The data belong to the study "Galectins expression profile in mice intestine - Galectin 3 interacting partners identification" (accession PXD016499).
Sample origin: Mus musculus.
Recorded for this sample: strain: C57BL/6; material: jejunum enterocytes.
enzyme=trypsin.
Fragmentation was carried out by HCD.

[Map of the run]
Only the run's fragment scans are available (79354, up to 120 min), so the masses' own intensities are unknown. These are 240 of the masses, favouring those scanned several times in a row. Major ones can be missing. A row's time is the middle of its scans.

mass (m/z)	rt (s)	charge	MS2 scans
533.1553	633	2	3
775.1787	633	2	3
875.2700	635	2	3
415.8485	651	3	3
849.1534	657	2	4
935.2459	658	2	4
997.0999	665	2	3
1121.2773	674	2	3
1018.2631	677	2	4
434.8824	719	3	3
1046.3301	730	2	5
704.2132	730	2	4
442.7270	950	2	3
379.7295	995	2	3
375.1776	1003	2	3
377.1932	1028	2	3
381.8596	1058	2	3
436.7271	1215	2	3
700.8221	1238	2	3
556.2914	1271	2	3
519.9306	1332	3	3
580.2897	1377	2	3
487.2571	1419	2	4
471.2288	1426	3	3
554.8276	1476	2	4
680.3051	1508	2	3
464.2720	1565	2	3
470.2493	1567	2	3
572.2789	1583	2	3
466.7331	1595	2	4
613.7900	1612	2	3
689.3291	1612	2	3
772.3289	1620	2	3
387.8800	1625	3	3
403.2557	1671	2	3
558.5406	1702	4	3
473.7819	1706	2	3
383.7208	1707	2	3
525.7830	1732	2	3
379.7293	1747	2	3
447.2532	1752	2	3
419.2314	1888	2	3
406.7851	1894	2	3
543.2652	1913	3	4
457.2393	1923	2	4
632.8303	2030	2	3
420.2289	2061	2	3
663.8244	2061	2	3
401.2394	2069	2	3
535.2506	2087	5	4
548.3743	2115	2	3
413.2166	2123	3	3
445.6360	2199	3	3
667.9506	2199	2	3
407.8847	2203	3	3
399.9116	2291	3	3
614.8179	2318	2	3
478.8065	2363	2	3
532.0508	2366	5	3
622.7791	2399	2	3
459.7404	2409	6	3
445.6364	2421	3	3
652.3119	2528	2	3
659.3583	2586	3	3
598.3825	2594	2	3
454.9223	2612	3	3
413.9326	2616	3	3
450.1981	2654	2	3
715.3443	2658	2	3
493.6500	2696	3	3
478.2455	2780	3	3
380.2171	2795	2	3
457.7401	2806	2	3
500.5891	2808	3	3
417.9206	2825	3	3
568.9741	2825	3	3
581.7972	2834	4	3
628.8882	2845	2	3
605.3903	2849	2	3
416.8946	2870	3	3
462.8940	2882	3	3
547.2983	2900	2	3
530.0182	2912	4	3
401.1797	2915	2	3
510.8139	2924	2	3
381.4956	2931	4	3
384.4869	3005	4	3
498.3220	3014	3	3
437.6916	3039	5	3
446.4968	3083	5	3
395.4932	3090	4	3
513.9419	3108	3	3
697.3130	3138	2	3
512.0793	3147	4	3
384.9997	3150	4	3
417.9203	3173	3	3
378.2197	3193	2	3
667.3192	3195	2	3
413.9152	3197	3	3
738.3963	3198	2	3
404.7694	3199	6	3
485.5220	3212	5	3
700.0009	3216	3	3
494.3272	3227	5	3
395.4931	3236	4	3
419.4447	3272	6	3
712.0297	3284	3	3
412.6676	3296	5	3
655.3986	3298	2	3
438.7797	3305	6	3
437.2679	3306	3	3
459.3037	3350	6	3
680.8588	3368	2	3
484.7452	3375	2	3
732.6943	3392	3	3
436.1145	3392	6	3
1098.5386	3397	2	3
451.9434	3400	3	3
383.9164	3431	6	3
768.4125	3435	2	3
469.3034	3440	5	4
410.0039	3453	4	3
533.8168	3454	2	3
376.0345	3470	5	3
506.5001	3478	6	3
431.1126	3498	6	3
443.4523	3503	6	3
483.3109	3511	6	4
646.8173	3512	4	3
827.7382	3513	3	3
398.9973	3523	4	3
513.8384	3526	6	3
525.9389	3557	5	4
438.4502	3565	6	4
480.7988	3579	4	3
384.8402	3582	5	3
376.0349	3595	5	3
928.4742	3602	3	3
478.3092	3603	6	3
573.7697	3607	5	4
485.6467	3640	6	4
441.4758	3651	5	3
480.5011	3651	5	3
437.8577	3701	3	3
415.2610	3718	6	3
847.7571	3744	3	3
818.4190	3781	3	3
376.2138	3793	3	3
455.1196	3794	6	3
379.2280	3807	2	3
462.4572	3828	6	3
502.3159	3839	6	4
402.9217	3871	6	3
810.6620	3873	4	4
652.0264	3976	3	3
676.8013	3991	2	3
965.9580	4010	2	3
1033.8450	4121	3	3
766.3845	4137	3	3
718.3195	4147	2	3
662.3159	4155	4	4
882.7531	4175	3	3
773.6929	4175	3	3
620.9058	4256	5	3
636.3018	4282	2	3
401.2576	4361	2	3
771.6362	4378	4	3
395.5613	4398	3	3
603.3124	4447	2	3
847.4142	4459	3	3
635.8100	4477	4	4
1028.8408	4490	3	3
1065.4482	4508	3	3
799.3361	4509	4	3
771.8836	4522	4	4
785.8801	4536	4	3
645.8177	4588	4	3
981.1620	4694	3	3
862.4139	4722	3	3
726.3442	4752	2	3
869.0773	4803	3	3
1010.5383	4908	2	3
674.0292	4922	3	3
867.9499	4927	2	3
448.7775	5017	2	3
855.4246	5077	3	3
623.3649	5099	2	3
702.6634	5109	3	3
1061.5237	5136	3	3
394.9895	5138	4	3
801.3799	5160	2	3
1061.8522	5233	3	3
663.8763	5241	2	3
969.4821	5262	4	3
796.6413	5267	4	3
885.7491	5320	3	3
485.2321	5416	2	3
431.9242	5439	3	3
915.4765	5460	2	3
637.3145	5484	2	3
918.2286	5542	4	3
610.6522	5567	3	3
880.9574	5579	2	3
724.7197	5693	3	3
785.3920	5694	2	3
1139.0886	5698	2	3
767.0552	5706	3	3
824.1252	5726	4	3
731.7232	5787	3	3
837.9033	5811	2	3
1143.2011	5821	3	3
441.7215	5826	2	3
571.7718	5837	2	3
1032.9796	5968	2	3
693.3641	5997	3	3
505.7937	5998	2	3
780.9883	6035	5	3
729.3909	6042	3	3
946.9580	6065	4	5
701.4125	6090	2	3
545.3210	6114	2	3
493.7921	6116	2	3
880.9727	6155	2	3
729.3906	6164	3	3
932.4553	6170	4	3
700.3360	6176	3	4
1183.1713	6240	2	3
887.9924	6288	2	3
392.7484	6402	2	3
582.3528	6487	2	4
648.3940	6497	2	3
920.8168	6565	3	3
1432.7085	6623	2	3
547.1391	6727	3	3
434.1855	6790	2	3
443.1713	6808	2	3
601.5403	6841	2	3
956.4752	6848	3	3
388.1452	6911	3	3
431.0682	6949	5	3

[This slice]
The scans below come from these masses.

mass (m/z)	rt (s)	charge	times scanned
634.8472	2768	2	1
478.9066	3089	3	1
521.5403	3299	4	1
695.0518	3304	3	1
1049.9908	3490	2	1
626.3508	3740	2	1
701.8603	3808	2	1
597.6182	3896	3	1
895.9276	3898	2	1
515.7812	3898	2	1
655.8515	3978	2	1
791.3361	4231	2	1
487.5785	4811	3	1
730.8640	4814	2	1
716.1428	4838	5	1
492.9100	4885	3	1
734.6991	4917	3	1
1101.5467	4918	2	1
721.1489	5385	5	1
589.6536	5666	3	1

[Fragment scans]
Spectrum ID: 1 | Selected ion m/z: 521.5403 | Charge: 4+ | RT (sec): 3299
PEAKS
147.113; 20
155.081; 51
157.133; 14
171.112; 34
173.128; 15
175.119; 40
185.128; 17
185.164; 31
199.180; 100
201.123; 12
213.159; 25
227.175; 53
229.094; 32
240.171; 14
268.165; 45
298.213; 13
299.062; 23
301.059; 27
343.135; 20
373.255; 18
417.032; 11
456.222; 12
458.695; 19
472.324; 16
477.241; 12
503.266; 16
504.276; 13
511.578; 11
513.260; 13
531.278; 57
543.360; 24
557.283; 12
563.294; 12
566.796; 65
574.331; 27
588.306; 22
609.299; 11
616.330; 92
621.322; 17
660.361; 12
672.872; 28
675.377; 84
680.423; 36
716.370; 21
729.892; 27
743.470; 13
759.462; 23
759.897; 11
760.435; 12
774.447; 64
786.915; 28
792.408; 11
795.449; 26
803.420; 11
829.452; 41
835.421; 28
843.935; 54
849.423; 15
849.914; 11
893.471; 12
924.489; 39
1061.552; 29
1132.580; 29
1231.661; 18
Leading candidate: ILAVNNNIVAHEDHAVVVR
Confidence: very high
Could also be: none
Peaks accounted for: [(157.133, "internal-LA-CO"), (171.112, "internal-AV"), (175.119, "y1"), (185.128, "internal-LA"), (185.164, "internal-IV-CO"), (199.180, "a2"), (213.159, "internal-IV"), (227.175, "b2"), (229.094, "internal-NN"), (298.213, "b3"), (343.135, "internal-NNN"), (373.255, "y3"), (456.222, "internal-NNNI"), (472.324, "y4"), (531.278, "y9 2+"), (543.360, "y5"), (566.796, "y10 2+"), (616.330, "y11 2+"), (672.872, "y12 2+"), (680.423, "y6"), (729.892, "y13 2+"), (786.915, "y14 2+"), (795.449, "y7"), (835.421, "y15-NH3 2+"), (843.935, "y15 2+"), (893.471, "y16 2+"), (924.489, "y8"), (1061.552, "y9"), (1132.580, "y10"), (1231.661, "y11")]

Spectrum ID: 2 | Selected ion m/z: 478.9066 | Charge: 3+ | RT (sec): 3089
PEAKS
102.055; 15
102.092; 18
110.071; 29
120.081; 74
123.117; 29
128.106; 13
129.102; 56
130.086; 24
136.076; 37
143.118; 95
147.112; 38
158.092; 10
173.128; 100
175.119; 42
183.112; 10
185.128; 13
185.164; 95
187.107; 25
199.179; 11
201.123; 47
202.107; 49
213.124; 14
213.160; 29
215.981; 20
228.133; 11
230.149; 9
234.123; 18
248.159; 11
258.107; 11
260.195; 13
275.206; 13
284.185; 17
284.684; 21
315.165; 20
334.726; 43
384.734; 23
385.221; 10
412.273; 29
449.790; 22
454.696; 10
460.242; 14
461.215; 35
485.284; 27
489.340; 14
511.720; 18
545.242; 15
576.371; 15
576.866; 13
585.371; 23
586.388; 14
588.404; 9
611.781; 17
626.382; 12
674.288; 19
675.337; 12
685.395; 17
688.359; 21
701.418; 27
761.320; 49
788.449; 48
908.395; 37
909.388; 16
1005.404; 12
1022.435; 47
Leading candidate: VLSLNFSEC(+57.02)HTK
Confidence: very high
Could also be: none
Peaks accounted for: [(102.055, "Imm-E"), (110.071, "Imm-H"), (120.081, "Imm-F"), (129.102, "y1-H2O"), (130.086, "y1-NH3"), (147.112, "y1"), (185.164, "a2"), (213.160, "b2"), (230.149, "y2-H2O"), (248.159, "y2"), (315.165, "internal-SLN"), (385.221, "y3"), (454.696, "y7 2+"), (511.720, "y8 2+"), (545.242, "y4"), (611.781, "y10 2+"), (674.288, "y5"), (761.320, "y6"), (908.395, "y7"), (1005.404, "y8-NH3"), (1022.435, "y8")]

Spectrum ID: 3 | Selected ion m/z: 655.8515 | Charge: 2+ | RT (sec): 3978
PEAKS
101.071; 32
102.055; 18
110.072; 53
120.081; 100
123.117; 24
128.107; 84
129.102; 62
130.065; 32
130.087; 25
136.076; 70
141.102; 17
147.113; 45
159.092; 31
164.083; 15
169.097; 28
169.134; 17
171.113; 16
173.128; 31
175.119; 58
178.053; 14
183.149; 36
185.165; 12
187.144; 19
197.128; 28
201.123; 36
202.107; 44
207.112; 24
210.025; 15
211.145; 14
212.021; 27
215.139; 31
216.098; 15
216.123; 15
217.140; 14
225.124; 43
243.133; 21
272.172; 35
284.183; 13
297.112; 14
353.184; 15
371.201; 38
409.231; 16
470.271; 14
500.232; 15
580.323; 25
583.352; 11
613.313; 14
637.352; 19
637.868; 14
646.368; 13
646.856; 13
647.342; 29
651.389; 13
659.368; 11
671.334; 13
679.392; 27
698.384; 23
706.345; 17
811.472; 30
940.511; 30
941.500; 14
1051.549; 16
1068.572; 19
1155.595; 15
Leading candidate: (+42.01)-LSQELDLVSHK
Confidence: high
Could also be: none
Peaks accounted for: [(101.071, "Imm-Q"), (102.055, "Imm-E"), (110.072, "Imm-H"), (128.107, "a1"), (129.102, "y1-H2O"), (130.087, "y1-NH3"), (147.113, "y1"), (215.139, "a2"), (225.124, "b2-H2O"), (243.133, "b2"), (353.184, "b3-H2O"), (371.201, "y3"), (470.271, "y4"), (500.232, "b4"), (583.352, "y5"), (613.313, "b5"), (646.856, "p-H2O 2+"), (647.342, "p-NH3 2+"), (698.384, "y6"), (811.472, "y7"), (940.511, "b8"), (1051.549, "y9-NH3"), (1068.572, "y9"), (1155.595, "y10")]

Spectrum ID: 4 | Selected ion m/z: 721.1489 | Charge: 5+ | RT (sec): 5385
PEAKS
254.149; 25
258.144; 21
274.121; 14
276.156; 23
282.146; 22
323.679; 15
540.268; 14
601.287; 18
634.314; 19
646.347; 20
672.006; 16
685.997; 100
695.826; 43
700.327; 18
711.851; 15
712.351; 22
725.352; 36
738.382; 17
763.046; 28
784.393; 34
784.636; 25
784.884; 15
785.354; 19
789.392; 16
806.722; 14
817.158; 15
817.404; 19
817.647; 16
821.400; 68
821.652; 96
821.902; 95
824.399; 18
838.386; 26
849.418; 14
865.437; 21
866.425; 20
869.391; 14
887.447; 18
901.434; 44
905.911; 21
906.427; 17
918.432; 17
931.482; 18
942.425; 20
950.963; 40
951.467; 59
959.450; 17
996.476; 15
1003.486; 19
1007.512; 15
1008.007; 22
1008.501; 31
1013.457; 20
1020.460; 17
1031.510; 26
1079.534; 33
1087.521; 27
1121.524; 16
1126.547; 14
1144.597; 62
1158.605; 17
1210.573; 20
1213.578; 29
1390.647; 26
Leading candidate: DVMQNHLLQMLC(+57.02)LVAM(+57.02)EKPATTGSDDVRDEK
Confidence: very low
Could also be: none
Peaks accounted for: [(258.144, "y2-H2O"), (276.156, "y2"), (323.679, "y5 2+"), (540.268, "b9 2+"), (646.347, "y5"), (695.826, "y13 2+"), (824.399, "y15 2+"), (838.386, "b7"), (918.432, "y16 2+"), (951.467, "b8"), (1003.486, "y18 2+"), (1020.460, "y9"), (1079.534, "b9"), (1121.524, "y10"), (1210.573, "b10"), (1390.647, "y13")]

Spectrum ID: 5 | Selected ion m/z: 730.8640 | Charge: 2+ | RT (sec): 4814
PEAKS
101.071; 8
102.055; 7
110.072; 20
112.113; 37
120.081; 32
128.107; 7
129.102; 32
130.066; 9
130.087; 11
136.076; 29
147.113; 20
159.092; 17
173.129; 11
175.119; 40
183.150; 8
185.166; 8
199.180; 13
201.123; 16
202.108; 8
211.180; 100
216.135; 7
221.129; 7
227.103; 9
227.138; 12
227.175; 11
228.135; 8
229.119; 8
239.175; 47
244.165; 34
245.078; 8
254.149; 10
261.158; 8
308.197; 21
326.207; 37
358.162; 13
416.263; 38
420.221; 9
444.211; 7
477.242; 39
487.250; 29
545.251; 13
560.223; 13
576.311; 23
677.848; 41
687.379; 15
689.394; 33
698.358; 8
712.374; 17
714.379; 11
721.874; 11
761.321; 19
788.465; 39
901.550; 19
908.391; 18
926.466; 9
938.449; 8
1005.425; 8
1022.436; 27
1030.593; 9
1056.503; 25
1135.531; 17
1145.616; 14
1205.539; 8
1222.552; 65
Against scan 2, the neutral mass is about 26.02 Da heavier. Shared peaks include scan 2's y1, y4, y6, y7 and y8. Shifted by that mass: scan 2's b2 to 239.175.
Leading candidate: (+26.02)-VLSLNFSEC(+57.02)HTK
Confidence: moderate
Could also be: none
Peaks accounted for: [(102.055, "Imm-E"), (110.072, "Imm-H"), (120.081, "Imm-F"), (129.102, "y1-H2O"), (130.087, "y1-NH3"), (147.113, "y1"), (211.180, "a2"), (239.175, "b2"), (308.197, "b3-H2O"), (326.207, "b3"), (545.251, "y4"), (761.321, "y6"), (908.391, "y7"), (1022.436, "y8"), (1222.552, "y10")]

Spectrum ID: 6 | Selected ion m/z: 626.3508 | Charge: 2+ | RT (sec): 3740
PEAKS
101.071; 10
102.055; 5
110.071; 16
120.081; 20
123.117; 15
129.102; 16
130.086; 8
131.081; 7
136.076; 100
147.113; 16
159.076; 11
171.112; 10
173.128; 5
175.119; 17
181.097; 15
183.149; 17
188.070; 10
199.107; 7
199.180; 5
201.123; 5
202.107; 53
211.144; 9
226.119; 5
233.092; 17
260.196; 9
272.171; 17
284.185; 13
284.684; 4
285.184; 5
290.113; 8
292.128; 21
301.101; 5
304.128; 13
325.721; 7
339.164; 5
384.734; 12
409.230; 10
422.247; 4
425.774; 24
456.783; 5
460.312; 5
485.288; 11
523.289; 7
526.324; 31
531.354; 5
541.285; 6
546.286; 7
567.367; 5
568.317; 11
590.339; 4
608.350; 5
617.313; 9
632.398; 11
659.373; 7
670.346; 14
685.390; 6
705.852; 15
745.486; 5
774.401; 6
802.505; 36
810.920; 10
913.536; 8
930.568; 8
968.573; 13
Leading candidate: GTYQGLTATVLK
Confidence: very high
Could also be: none
Peaks accounted for: [(101.071, "Imm-Q"), (129.102, "y1-H2O"), (130.086, "y1-NH3"), (131.081, "a2"), (136.076, "Imm-Y"), (147.113, "y1"), (159.076, "b2"), (260.196, "y2"), (304.128, "b3-H2O"), (456.783, "y9-H2O 2+"), (460.312, "y4"), (531.354, "y5"), (632.398, "y6"), (745.486, "y7"), (802.505, "y8"), (913.536, "y9-NH3"), (930.568, "y9")]

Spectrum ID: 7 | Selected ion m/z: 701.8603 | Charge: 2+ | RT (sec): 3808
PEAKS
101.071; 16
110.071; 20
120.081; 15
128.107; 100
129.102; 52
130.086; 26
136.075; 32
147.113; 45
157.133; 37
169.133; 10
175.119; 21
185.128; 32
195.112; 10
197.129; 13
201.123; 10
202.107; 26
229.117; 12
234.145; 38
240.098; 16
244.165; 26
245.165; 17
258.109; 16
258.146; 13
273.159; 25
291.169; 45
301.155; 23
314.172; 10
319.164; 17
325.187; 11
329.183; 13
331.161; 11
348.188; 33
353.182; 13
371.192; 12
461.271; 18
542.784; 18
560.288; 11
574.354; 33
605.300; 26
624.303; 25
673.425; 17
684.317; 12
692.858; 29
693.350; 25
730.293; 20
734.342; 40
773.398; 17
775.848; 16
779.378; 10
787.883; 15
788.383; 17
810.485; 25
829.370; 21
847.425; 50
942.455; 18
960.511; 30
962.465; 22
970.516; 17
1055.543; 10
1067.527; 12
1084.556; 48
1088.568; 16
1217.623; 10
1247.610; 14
Leading candidate: (+42.01)-IYNC(+57.02)HVLLNSK
Confidence: moderate
Could also be: none
Peaks accounted for: [(110.071, "Imm-H"), (128.107, "a1"), (129.102, "y1-H2O"), (130.086, "y1-NH3"), (136.075, "Imm-Y"), (147.113, "y1"), (234.145, "y2"), (291.169, "a2"), (301.155, "b2-H2O"), (319.164, "b2"), (331.161, "y3-NH3"), (348.188, "y3"), (461.271, "y4"), (542.784, "y9 2+"), (574.354, "y5"), (624.303, "y10 2+"), (673.425, "y6"), (692.858, "p-H2O 2+"), (693.350, "p-NH3 2+"), (730.293, "b5"), (810.485, "y7"), (829.370, "b6"), (942.455, "b7"), (970.516, "y8"), (1055.543, "b8"), (1067.527, "y9-NH3"), (1084.556, "y9"), (1247.610, "y10")]

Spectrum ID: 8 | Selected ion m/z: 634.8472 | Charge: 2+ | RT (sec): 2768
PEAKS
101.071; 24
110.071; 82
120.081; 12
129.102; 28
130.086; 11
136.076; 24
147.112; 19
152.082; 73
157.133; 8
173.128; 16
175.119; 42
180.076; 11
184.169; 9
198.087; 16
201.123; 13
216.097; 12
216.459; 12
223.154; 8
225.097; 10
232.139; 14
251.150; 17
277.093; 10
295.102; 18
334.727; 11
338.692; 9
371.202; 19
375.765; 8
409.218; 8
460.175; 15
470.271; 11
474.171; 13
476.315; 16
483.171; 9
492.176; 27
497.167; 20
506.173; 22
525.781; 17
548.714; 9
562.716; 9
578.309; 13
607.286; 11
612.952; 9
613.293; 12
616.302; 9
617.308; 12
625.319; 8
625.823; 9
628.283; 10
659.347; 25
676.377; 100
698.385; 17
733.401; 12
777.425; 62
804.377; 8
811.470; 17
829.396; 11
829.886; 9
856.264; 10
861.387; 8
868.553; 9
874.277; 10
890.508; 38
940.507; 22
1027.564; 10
Relative to scan 3, this peptide measures about 42.01 Da lighter. The peaks in common include that scan's y1, y3, y4, y6 and y7. Shifted by that mass: that scan's b2 to 201.123.
Leading candidate: LSQELDLVSHK
Confidence: very high
Could also be: none
Peaks accounted for: [(101.071, "Imm-Q"), (110.071, "Imm-H"), (129.102, "y1-H2O"), (130.086, "y1-NH3"), (147.112, "y1"), (173.128, "a2"), (201.123, "b2"), (371.202, "y3"), (470.271, "y4"), (525.781, "y9-H2O 2+"), (578.309, "y10 2+"), (698.385, "y6"), (811.470, "y7"), (940.507, "y8")]

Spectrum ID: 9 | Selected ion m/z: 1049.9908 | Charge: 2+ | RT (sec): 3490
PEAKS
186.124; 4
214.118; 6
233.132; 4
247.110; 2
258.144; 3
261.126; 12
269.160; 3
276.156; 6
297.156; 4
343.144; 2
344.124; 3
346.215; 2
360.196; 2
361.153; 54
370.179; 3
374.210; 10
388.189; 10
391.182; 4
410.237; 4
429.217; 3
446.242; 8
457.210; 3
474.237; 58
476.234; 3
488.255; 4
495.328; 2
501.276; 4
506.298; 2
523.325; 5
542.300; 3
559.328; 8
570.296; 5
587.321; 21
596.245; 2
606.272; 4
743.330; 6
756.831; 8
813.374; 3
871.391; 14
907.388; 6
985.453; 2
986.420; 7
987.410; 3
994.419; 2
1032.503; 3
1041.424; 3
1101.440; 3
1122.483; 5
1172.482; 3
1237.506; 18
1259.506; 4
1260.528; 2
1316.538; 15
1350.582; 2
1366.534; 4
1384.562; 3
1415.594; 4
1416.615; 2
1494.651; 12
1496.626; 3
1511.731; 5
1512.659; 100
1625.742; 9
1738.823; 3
Leading candidate: unknown

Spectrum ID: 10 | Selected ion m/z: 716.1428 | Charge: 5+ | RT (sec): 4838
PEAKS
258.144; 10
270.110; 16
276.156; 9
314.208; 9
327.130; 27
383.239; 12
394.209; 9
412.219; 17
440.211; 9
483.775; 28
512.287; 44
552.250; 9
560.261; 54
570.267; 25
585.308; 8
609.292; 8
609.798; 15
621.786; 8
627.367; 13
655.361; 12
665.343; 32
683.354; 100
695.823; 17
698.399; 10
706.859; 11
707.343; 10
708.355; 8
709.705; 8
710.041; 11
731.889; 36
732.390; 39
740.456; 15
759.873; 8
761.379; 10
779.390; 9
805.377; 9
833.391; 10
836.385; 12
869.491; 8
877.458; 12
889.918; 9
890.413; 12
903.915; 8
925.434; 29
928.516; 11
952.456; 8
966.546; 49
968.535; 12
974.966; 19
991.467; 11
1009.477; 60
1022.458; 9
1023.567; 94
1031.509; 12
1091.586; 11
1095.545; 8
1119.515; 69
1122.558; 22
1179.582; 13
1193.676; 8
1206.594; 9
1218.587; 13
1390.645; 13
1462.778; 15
Leading candidate: DVM(+15.99)QNHLLQM(+15.99)LC(+57.02)LVAMEKPATTGSDDVRDEK
Confidence: high
Could also be: none
Peaks accounted for: [(258.144, "y2-H2O"), (276.156, "y2"), (552.250, "y10-H2O 2+"), (621.786, "b10 2+"), (695.823, "y13 2+"), (759.873, "y14 2+"), (761.379, "y6"), (889.918, "y16 2+"), (890.413, "y16 2+ isotope"), (925.434, "y17 2+"), (974.966, "y18 2+"), (1031.509, "y19 2+"), (1390.645, "y13")]
Likely co-fragmented peptide: HTVTMIPGDGIGPELMLHVK, 3+, precursor 715.71. Ions: y3 383.239, b5 570.267, y5 627.367, b6 683.354, y7 869.491, b9 952.456, y8 966.546, b10 1009.477, y9 1023.567, b11 1122.558, b12 1179.582, y11 1193.676, y14 1462.778

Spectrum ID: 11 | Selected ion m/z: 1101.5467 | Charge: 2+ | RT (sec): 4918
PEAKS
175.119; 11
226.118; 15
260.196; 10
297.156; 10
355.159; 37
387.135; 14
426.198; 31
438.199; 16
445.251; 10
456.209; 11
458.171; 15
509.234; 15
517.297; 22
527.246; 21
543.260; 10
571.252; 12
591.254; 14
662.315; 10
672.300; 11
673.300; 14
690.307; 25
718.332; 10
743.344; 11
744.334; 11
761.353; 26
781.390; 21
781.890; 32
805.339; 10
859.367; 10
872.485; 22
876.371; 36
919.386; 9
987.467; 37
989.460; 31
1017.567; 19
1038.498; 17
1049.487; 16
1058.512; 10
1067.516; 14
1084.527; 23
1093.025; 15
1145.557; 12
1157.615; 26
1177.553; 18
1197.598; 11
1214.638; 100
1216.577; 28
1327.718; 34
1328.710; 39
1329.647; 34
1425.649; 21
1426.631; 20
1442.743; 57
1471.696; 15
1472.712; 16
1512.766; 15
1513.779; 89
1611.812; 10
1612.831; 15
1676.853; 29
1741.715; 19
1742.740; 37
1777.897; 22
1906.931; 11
Leading candidate: SQNNFVAILDLPEGEHQYK
Confidence: low
Could also be: none
Peaks accounted for: [(591.254, "b5"), (672.300, "b6-H2O"), (673.300, "b6-NH3"), (690.307, "b6"), (743.344, "b7-H2O"), (744.334, "b7-NH3"), (761.353, "b7"), (987.467, "y8"), (1084.527, "b10-H2O"), (1093.025, "p-NH3 2+"), (1512.766, "y13"), (1611.812, "y14")]

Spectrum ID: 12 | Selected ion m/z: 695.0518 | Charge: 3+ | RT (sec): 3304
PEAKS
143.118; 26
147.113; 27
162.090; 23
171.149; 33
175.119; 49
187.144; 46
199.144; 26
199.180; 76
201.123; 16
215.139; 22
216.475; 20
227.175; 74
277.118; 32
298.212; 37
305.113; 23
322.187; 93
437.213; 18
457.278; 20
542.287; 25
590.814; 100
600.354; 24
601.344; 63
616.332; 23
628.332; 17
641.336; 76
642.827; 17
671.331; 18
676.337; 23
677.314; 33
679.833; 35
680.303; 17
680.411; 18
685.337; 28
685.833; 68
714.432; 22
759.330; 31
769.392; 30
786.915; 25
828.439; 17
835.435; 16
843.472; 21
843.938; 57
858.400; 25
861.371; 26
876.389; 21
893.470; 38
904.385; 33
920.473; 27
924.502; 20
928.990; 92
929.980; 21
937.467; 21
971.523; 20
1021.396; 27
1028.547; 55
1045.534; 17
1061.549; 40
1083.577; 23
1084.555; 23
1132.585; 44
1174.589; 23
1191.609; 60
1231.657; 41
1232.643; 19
Same neutral mass as scan 1, in a different charge state and at about the same time. Shared peaks include scan 1's y1, y9, y10, y11, y11 2+, y14 2+, y15 2+ and y16 2+.
Leading candidate: ILAVNNNIVAHEDHAVVVR
Confidence: very high
Could also be: none
Peaks accounted for: [(175.119, "y1"), (199.180, "a2"), (227.175, "b2"), (298.212, "b3"), (437.213, "internal-VAHE"), (616.332, "y11 2+"), (786.915, "y14 2+"), (843.938, "y15 2+"), (893.470, "y16 2+"), (920.473, "y17-NH3 2+"), (928.990, "y17 2+"), (1061.549, "y9"), (1132.585, "y10"), (1231.657, "y11")]

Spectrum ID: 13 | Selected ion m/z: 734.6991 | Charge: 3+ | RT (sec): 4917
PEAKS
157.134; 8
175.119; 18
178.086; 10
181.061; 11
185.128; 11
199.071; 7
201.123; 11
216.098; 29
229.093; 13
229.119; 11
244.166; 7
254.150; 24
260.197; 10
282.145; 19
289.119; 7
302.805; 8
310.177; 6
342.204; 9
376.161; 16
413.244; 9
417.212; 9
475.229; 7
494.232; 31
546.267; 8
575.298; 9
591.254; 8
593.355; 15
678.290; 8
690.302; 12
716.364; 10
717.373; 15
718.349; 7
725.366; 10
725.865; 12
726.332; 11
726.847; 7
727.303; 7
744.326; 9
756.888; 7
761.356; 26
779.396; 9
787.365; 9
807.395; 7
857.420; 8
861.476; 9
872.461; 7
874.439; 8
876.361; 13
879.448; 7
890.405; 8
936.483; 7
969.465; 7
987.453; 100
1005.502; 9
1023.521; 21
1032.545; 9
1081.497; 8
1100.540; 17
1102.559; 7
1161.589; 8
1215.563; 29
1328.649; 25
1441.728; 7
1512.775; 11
Leading candidate: SQNNFVAILDLPEGEHQYK
Confidence: very high
Could also be: none
Peaks accounted for: [(157.134, "internal-AI-CO"), (185.128, "internal-AI"), (199.071, "b2-NH3"), (201.123, "internal-LD-CO"), (216.098, "b2"), (229.093, "internal-NN"), (229.119, "internal-LD"), (310.177, "y2"), (342.204, "internal-ILD"), (376.161, "internal-NNF"), (475.229, "internal-NNFV"), (494.232, "y8 2+"), (575.298, "y4"), (591.254, "b5"), (678.290, "internal-PEGEHQ"), (744.326, "b7-NH3"), (756.888, "y13 2+"), (761.356, "b7"), (857.420, "b8-NH3"), (874.439, "b8"), (890.405, "y7"), (987.453, "y8"), (1100.540, "y9"), (1102.559, "b10"), (1215.563, "y10"), (1328.649, "y11"), (1441.728, "b13"), (1512.775, "y13")]

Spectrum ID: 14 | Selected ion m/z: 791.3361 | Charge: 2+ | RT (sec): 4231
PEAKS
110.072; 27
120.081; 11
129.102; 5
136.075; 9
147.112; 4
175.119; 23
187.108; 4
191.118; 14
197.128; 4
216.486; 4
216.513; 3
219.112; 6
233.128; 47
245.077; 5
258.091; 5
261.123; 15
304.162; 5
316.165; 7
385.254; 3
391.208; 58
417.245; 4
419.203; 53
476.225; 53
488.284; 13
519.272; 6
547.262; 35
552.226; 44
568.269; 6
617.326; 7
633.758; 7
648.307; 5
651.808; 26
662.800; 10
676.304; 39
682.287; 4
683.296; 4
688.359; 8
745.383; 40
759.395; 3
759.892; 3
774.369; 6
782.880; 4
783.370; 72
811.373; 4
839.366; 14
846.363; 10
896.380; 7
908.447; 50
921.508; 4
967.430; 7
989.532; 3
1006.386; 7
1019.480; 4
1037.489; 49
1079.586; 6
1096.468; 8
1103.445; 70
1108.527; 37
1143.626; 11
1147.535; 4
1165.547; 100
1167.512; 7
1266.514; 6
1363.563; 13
Leading candidate: AFPYPC(+57.02)YDEYTR
Confidence: very high
Could also be: none
Peaks accounted for: [(120.081, "Imm-F"), (136.075, "Imm-Y"), (175.119, "y1"), (191.118, "a2"), (219.112, "b2"), (316.165, "b3"), (552.226, "y8 2+"), (568.269, "y4"), (633.758, "y9 2+"), (682.287, "y10 2+"), (683.296, "y5"), (846.363, "y6"), (1006.386, "y7"), (1103.445, "y8"), (1266.514, "y9"), (1363.563, "y10")]

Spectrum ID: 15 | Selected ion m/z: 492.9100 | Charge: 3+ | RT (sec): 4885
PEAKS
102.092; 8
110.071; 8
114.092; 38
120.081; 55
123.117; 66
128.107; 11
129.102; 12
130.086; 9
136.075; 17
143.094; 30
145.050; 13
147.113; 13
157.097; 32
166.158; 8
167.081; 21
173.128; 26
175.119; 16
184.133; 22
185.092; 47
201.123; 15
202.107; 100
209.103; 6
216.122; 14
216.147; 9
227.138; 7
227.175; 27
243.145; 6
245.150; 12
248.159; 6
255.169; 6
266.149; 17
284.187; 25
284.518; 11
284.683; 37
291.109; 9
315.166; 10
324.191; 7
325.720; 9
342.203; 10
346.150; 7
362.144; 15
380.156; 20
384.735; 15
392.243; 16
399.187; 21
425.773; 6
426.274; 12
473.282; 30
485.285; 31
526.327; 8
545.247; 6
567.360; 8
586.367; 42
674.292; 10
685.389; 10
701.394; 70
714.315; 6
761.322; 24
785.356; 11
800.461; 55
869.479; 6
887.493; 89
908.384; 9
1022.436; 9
Relative to scan 2, the neutral mass is about 42.01 Da heavier. Recurring here: scan 2's y1, y2, y4, y5, y6, y7 and y8. Shifted by that mass: scan 2's b2 to 255.169.
Leading candidate: (+42.01)-VLSLNFSEC(+57.02)HTK
Confidence: moderate
Could also be: none
Peaks accounted for: [(110.071, "Imm-H"), (114.092, "a1"), (120.081, "Imm-F"), (129.102, "y1-H2O"), (130.086, "y1-NH3"), (147.113, "y1"), (227.175, "a2"), (248.159, "y2"), (255.169, "b2"), (324.191, "b3-H2O"), (342.203, "b3"), (545.247, "y4"), (674.292, "y5"), (761.322, "y6"), (908.384, "y7"), (1022.436, "y8")]

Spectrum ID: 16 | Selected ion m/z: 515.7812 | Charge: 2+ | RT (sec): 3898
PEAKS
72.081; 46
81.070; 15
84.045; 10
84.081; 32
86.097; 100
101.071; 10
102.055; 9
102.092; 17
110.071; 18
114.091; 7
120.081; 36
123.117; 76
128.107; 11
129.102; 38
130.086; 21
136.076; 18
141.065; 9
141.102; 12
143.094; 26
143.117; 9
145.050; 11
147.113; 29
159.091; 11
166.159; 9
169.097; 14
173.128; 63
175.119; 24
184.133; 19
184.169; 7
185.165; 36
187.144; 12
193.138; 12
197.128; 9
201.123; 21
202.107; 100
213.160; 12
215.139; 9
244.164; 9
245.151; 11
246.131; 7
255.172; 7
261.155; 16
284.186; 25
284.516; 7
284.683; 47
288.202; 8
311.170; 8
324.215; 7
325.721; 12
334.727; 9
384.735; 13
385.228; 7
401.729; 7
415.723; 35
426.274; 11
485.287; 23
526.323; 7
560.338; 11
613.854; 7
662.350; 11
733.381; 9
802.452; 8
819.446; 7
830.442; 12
Leading candidate: SIPAWTLDK
Confidence: very high
Could also be: none
Peaks accounted for: [(84.081, "Imm-K-NH3"), (86.097, "Imm-L/I"), (129.102, "y1-H2O"), (130.086, "y1-NH3"), (147.113, "y1"), (159.091, "Imm-W"), (173.128, "a2"), (201.123, "b2"), (415.723, "y7 2+"), (662.350, "y5"), (733.381, "y6"), (830.442, "y7")]

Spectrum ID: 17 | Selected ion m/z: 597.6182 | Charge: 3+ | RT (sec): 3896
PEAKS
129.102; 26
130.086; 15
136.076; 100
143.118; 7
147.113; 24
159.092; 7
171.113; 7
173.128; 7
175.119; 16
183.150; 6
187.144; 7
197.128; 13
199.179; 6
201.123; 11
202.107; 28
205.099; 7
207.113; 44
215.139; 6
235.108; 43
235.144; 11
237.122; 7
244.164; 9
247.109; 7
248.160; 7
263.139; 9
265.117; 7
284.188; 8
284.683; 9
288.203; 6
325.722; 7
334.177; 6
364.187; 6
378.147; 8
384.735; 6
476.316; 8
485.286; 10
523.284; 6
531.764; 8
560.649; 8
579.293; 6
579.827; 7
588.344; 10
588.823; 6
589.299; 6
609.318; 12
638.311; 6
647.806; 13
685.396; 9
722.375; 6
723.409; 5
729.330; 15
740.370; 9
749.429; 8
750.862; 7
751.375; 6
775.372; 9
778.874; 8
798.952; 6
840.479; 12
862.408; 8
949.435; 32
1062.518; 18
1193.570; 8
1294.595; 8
Leading candidate: YAVYTMISSHDQFTK
Confidence: very high
Could also be: none
Peaks accounted for: [(129.102, "y1-H2O"), (130.086, "y1-NH3"), (136.076, "Imm-Y"), (143.118, "internal-AV-CO"), (147.113, "y1"), (171.113, "internal-AV"), (173.128, "internal-IS-CO"), (201.123, "internal-IS"), (207.113, "a2"), (235.108, "b2"), (235.144, "internal-VY-CO"), (237.122, "internal-YT-CO"), (247.109, "internal-YT-H2O"), (248.160, "y2"), (263.139, "internal-VY"), (265.117, "internal-YT"), (334.177, "b3"), (364.187, "internal-VYT"), (523.284, "y4"), (531.764, "y9 2+"), (638.311, "y5"), (647.806, "y11 2+"), (729.330, "b6"), (775.372, "y6"), (778.874, "y13 2+"), (862.408, "y7"), (949.435, "y8"), (1062.518, "y9"), (1193.570, "y10"), (1294.595, "y11")]

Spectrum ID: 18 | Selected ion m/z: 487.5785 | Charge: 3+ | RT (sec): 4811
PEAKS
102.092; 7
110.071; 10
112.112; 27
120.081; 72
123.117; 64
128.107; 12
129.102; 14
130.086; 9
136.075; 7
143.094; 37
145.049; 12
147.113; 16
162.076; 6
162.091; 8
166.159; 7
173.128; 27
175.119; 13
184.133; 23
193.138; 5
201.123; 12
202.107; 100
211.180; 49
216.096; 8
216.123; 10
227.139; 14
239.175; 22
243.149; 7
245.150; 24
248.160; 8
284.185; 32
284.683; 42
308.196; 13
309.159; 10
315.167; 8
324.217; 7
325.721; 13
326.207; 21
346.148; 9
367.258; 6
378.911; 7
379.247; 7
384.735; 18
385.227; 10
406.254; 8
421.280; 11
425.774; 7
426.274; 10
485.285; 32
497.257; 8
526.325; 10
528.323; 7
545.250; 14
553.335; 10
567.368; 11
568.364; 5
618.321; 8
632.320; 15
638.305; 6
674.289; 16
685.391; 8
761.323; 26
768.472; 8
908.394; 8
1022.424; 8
Relative to scan 2, the neutral mass is about 26.02 Da heavier. Shared peaks include that scan's y1, y2, y4, y5, y6, y7 and y8. Shifted by that mass: scan 2's b2 to 239.175.
Leading candidate: (+26.02)-VLSLNFSEC(+57.02)HTK
Confidence: high
Could also be: none
Peaks accounted for: [(110.071, "Imm-H"), (120.081, "Imm-F"), (129.102, "y1-H2O"), (130.086, "y1-NH3"), (147.113, "y1"), (211.180, "a2"), (239.175, "b2"), (248.160, "y2"), (308.196, "b3-H2O"), (315.167, "internal-SLN"), (326.207, "b3"), (421.280, "b4-H2O"), (545.250, "y4"), (553.335, "b5"), (674.289, "y5"), (761.323, "y6"), (908.394, "y7"), (1022.424, "y8")]

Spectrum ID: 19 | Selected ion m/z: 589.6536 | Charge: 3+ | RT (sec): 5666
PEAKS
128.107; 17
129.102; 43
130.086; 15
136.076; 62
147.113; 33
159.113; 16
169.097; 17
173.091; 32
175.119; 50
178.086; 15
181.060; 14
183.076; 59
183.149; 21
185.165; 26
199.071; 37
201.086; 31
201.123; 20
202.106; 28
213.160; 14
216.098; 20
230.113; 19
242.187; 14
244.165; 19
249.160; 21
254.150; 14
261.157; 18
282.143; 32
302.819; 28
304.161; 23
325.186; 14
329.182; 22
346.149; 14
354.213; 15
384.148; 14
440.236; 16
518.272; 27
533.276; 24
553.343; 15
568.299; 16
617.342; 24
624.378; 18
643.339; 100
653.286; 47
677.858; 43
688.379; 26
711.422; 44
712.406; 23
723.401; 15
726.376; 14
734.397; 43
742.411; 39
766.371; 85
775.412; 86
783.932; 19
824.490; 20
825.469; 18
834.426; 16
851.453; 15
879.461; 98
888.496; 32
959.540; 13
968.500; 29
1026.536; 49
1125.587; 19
Leading candidate: (+42.01)-ASVITQVFHVPLEER
Confidence: moderate
Could also be: none
Peaks accounted for: [(173.091, "a2"), (175.119, "y1"), (183.076, "b2-H2O"), (185.165, "internal-VI-CO"), (201.086, "b2"), (213.160, "internal-VI"), (230.113, "internal-TQ"), (282.143, "b3-H2O"), (304.161, "y2"), (329.182, "internal-TQV"), (440.236, "y7 2+"), (643.339, "y5"), (677.858, "y11 2+"), (723.401, "b7-H2O"), (734.397, "y12 2+"), (742.411, "y6"), (783.932, "y13 2+"), (879.461, "y7"), (1026.536, "y8")]

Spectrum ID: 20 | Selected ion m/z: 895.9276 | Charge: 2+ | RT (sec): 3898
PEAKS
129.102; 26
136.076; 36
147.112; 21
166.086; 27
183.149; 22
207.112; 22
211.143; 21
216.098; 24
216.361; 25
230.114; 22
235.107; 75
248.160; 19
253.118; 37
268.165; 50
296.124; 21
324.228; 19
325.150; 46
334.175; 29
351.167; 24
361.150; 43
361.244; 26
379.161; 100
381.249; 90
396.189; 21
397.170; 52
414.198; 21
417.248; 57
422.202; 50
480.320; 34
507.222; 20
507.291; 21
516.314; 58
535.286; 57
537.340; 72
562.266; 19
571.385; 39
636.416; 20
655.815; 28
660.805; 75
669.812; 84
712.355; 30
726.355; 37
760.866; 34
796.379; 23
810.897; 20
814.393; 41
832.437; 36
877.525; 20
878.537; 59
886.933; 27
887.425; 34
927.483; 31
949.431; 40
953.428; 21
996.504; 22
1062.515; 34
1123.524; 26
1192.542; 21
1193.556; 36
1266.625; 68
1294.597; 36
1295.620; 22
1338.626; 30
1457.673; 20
Same neutral mass as scan 17, in a different charge state and at about the same time. The peaks in common include scan 17's b2, b3, y1, y2, y8, y9, y10 and y11.
Leading candidate: YAVYTMISSHDQFTK
Confidence: very high
Could also be: none
Peaks accounted for: [(129.102, "y1-H2O"), (136.076, "Imm-Y"), (147.112, "y1"), (207.112, "a2"), (235.107, "b2"), (248.160, "y2"), (334.175, "b3"), (814.393, "y14 2+"), (949.431, "y8"), (1062.515, "y9"), (1193.556, "y10"), (1294.597, "y11"), (1457.673, "y12")]

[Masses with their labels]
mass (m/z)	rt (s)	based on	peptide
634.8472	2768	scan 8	LSQELDLVSHK
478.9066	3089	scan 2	VLSLNFSEC(+57.02)HTK
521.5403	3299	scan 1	ILAVNNNIVAHEDHAVVVR
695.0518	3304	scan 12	ILAVNNNIVAHEDHAVVVR
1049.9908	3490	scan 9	not assigned
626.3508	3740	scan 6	GTYQGLTATVLK
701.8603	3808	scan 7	(+42.01)-IYNC(+57.02)HVLLNSK (uncertain)
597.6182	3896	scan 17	YAVYTMISSHDQFTK
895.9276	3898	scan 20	YAVYTMISSHDQFTK
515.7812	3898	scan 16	SIPAWTLDK
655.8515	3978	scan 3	(+42.01)-LSQELDLVSHK
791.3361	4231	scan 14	AFPYPC(+57.02)YDEYTR
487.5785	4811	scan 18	(+26.02)-VLSLNFSEC(+57.02)HTK
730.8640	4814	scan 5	(+26.02)-VLSLNFSEC(+57.02)HTK (uncertain)
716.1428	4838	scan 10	DVM(+15.99)QNHLLQM(+15.99)LC(+57.02)LVAMEKPATTGSDDVRDEK
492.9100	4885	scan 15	(+42.01)-VLSLNFSEC(+57.02)HTK (uncertain)
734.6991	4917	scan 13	SQNNFVAILDLPEGEHQYK
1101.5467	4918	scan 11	SQNNFVAILDLPEGEHQYK (uncertain)
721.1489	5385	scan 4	DVMQNHLLQMLC(+57.02)LVAM(+57.02)EKPATTGSDDVRDEK (only a guess)
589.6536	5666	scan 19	(+42.01)-ASVITQVFHVPLEER (uncertain)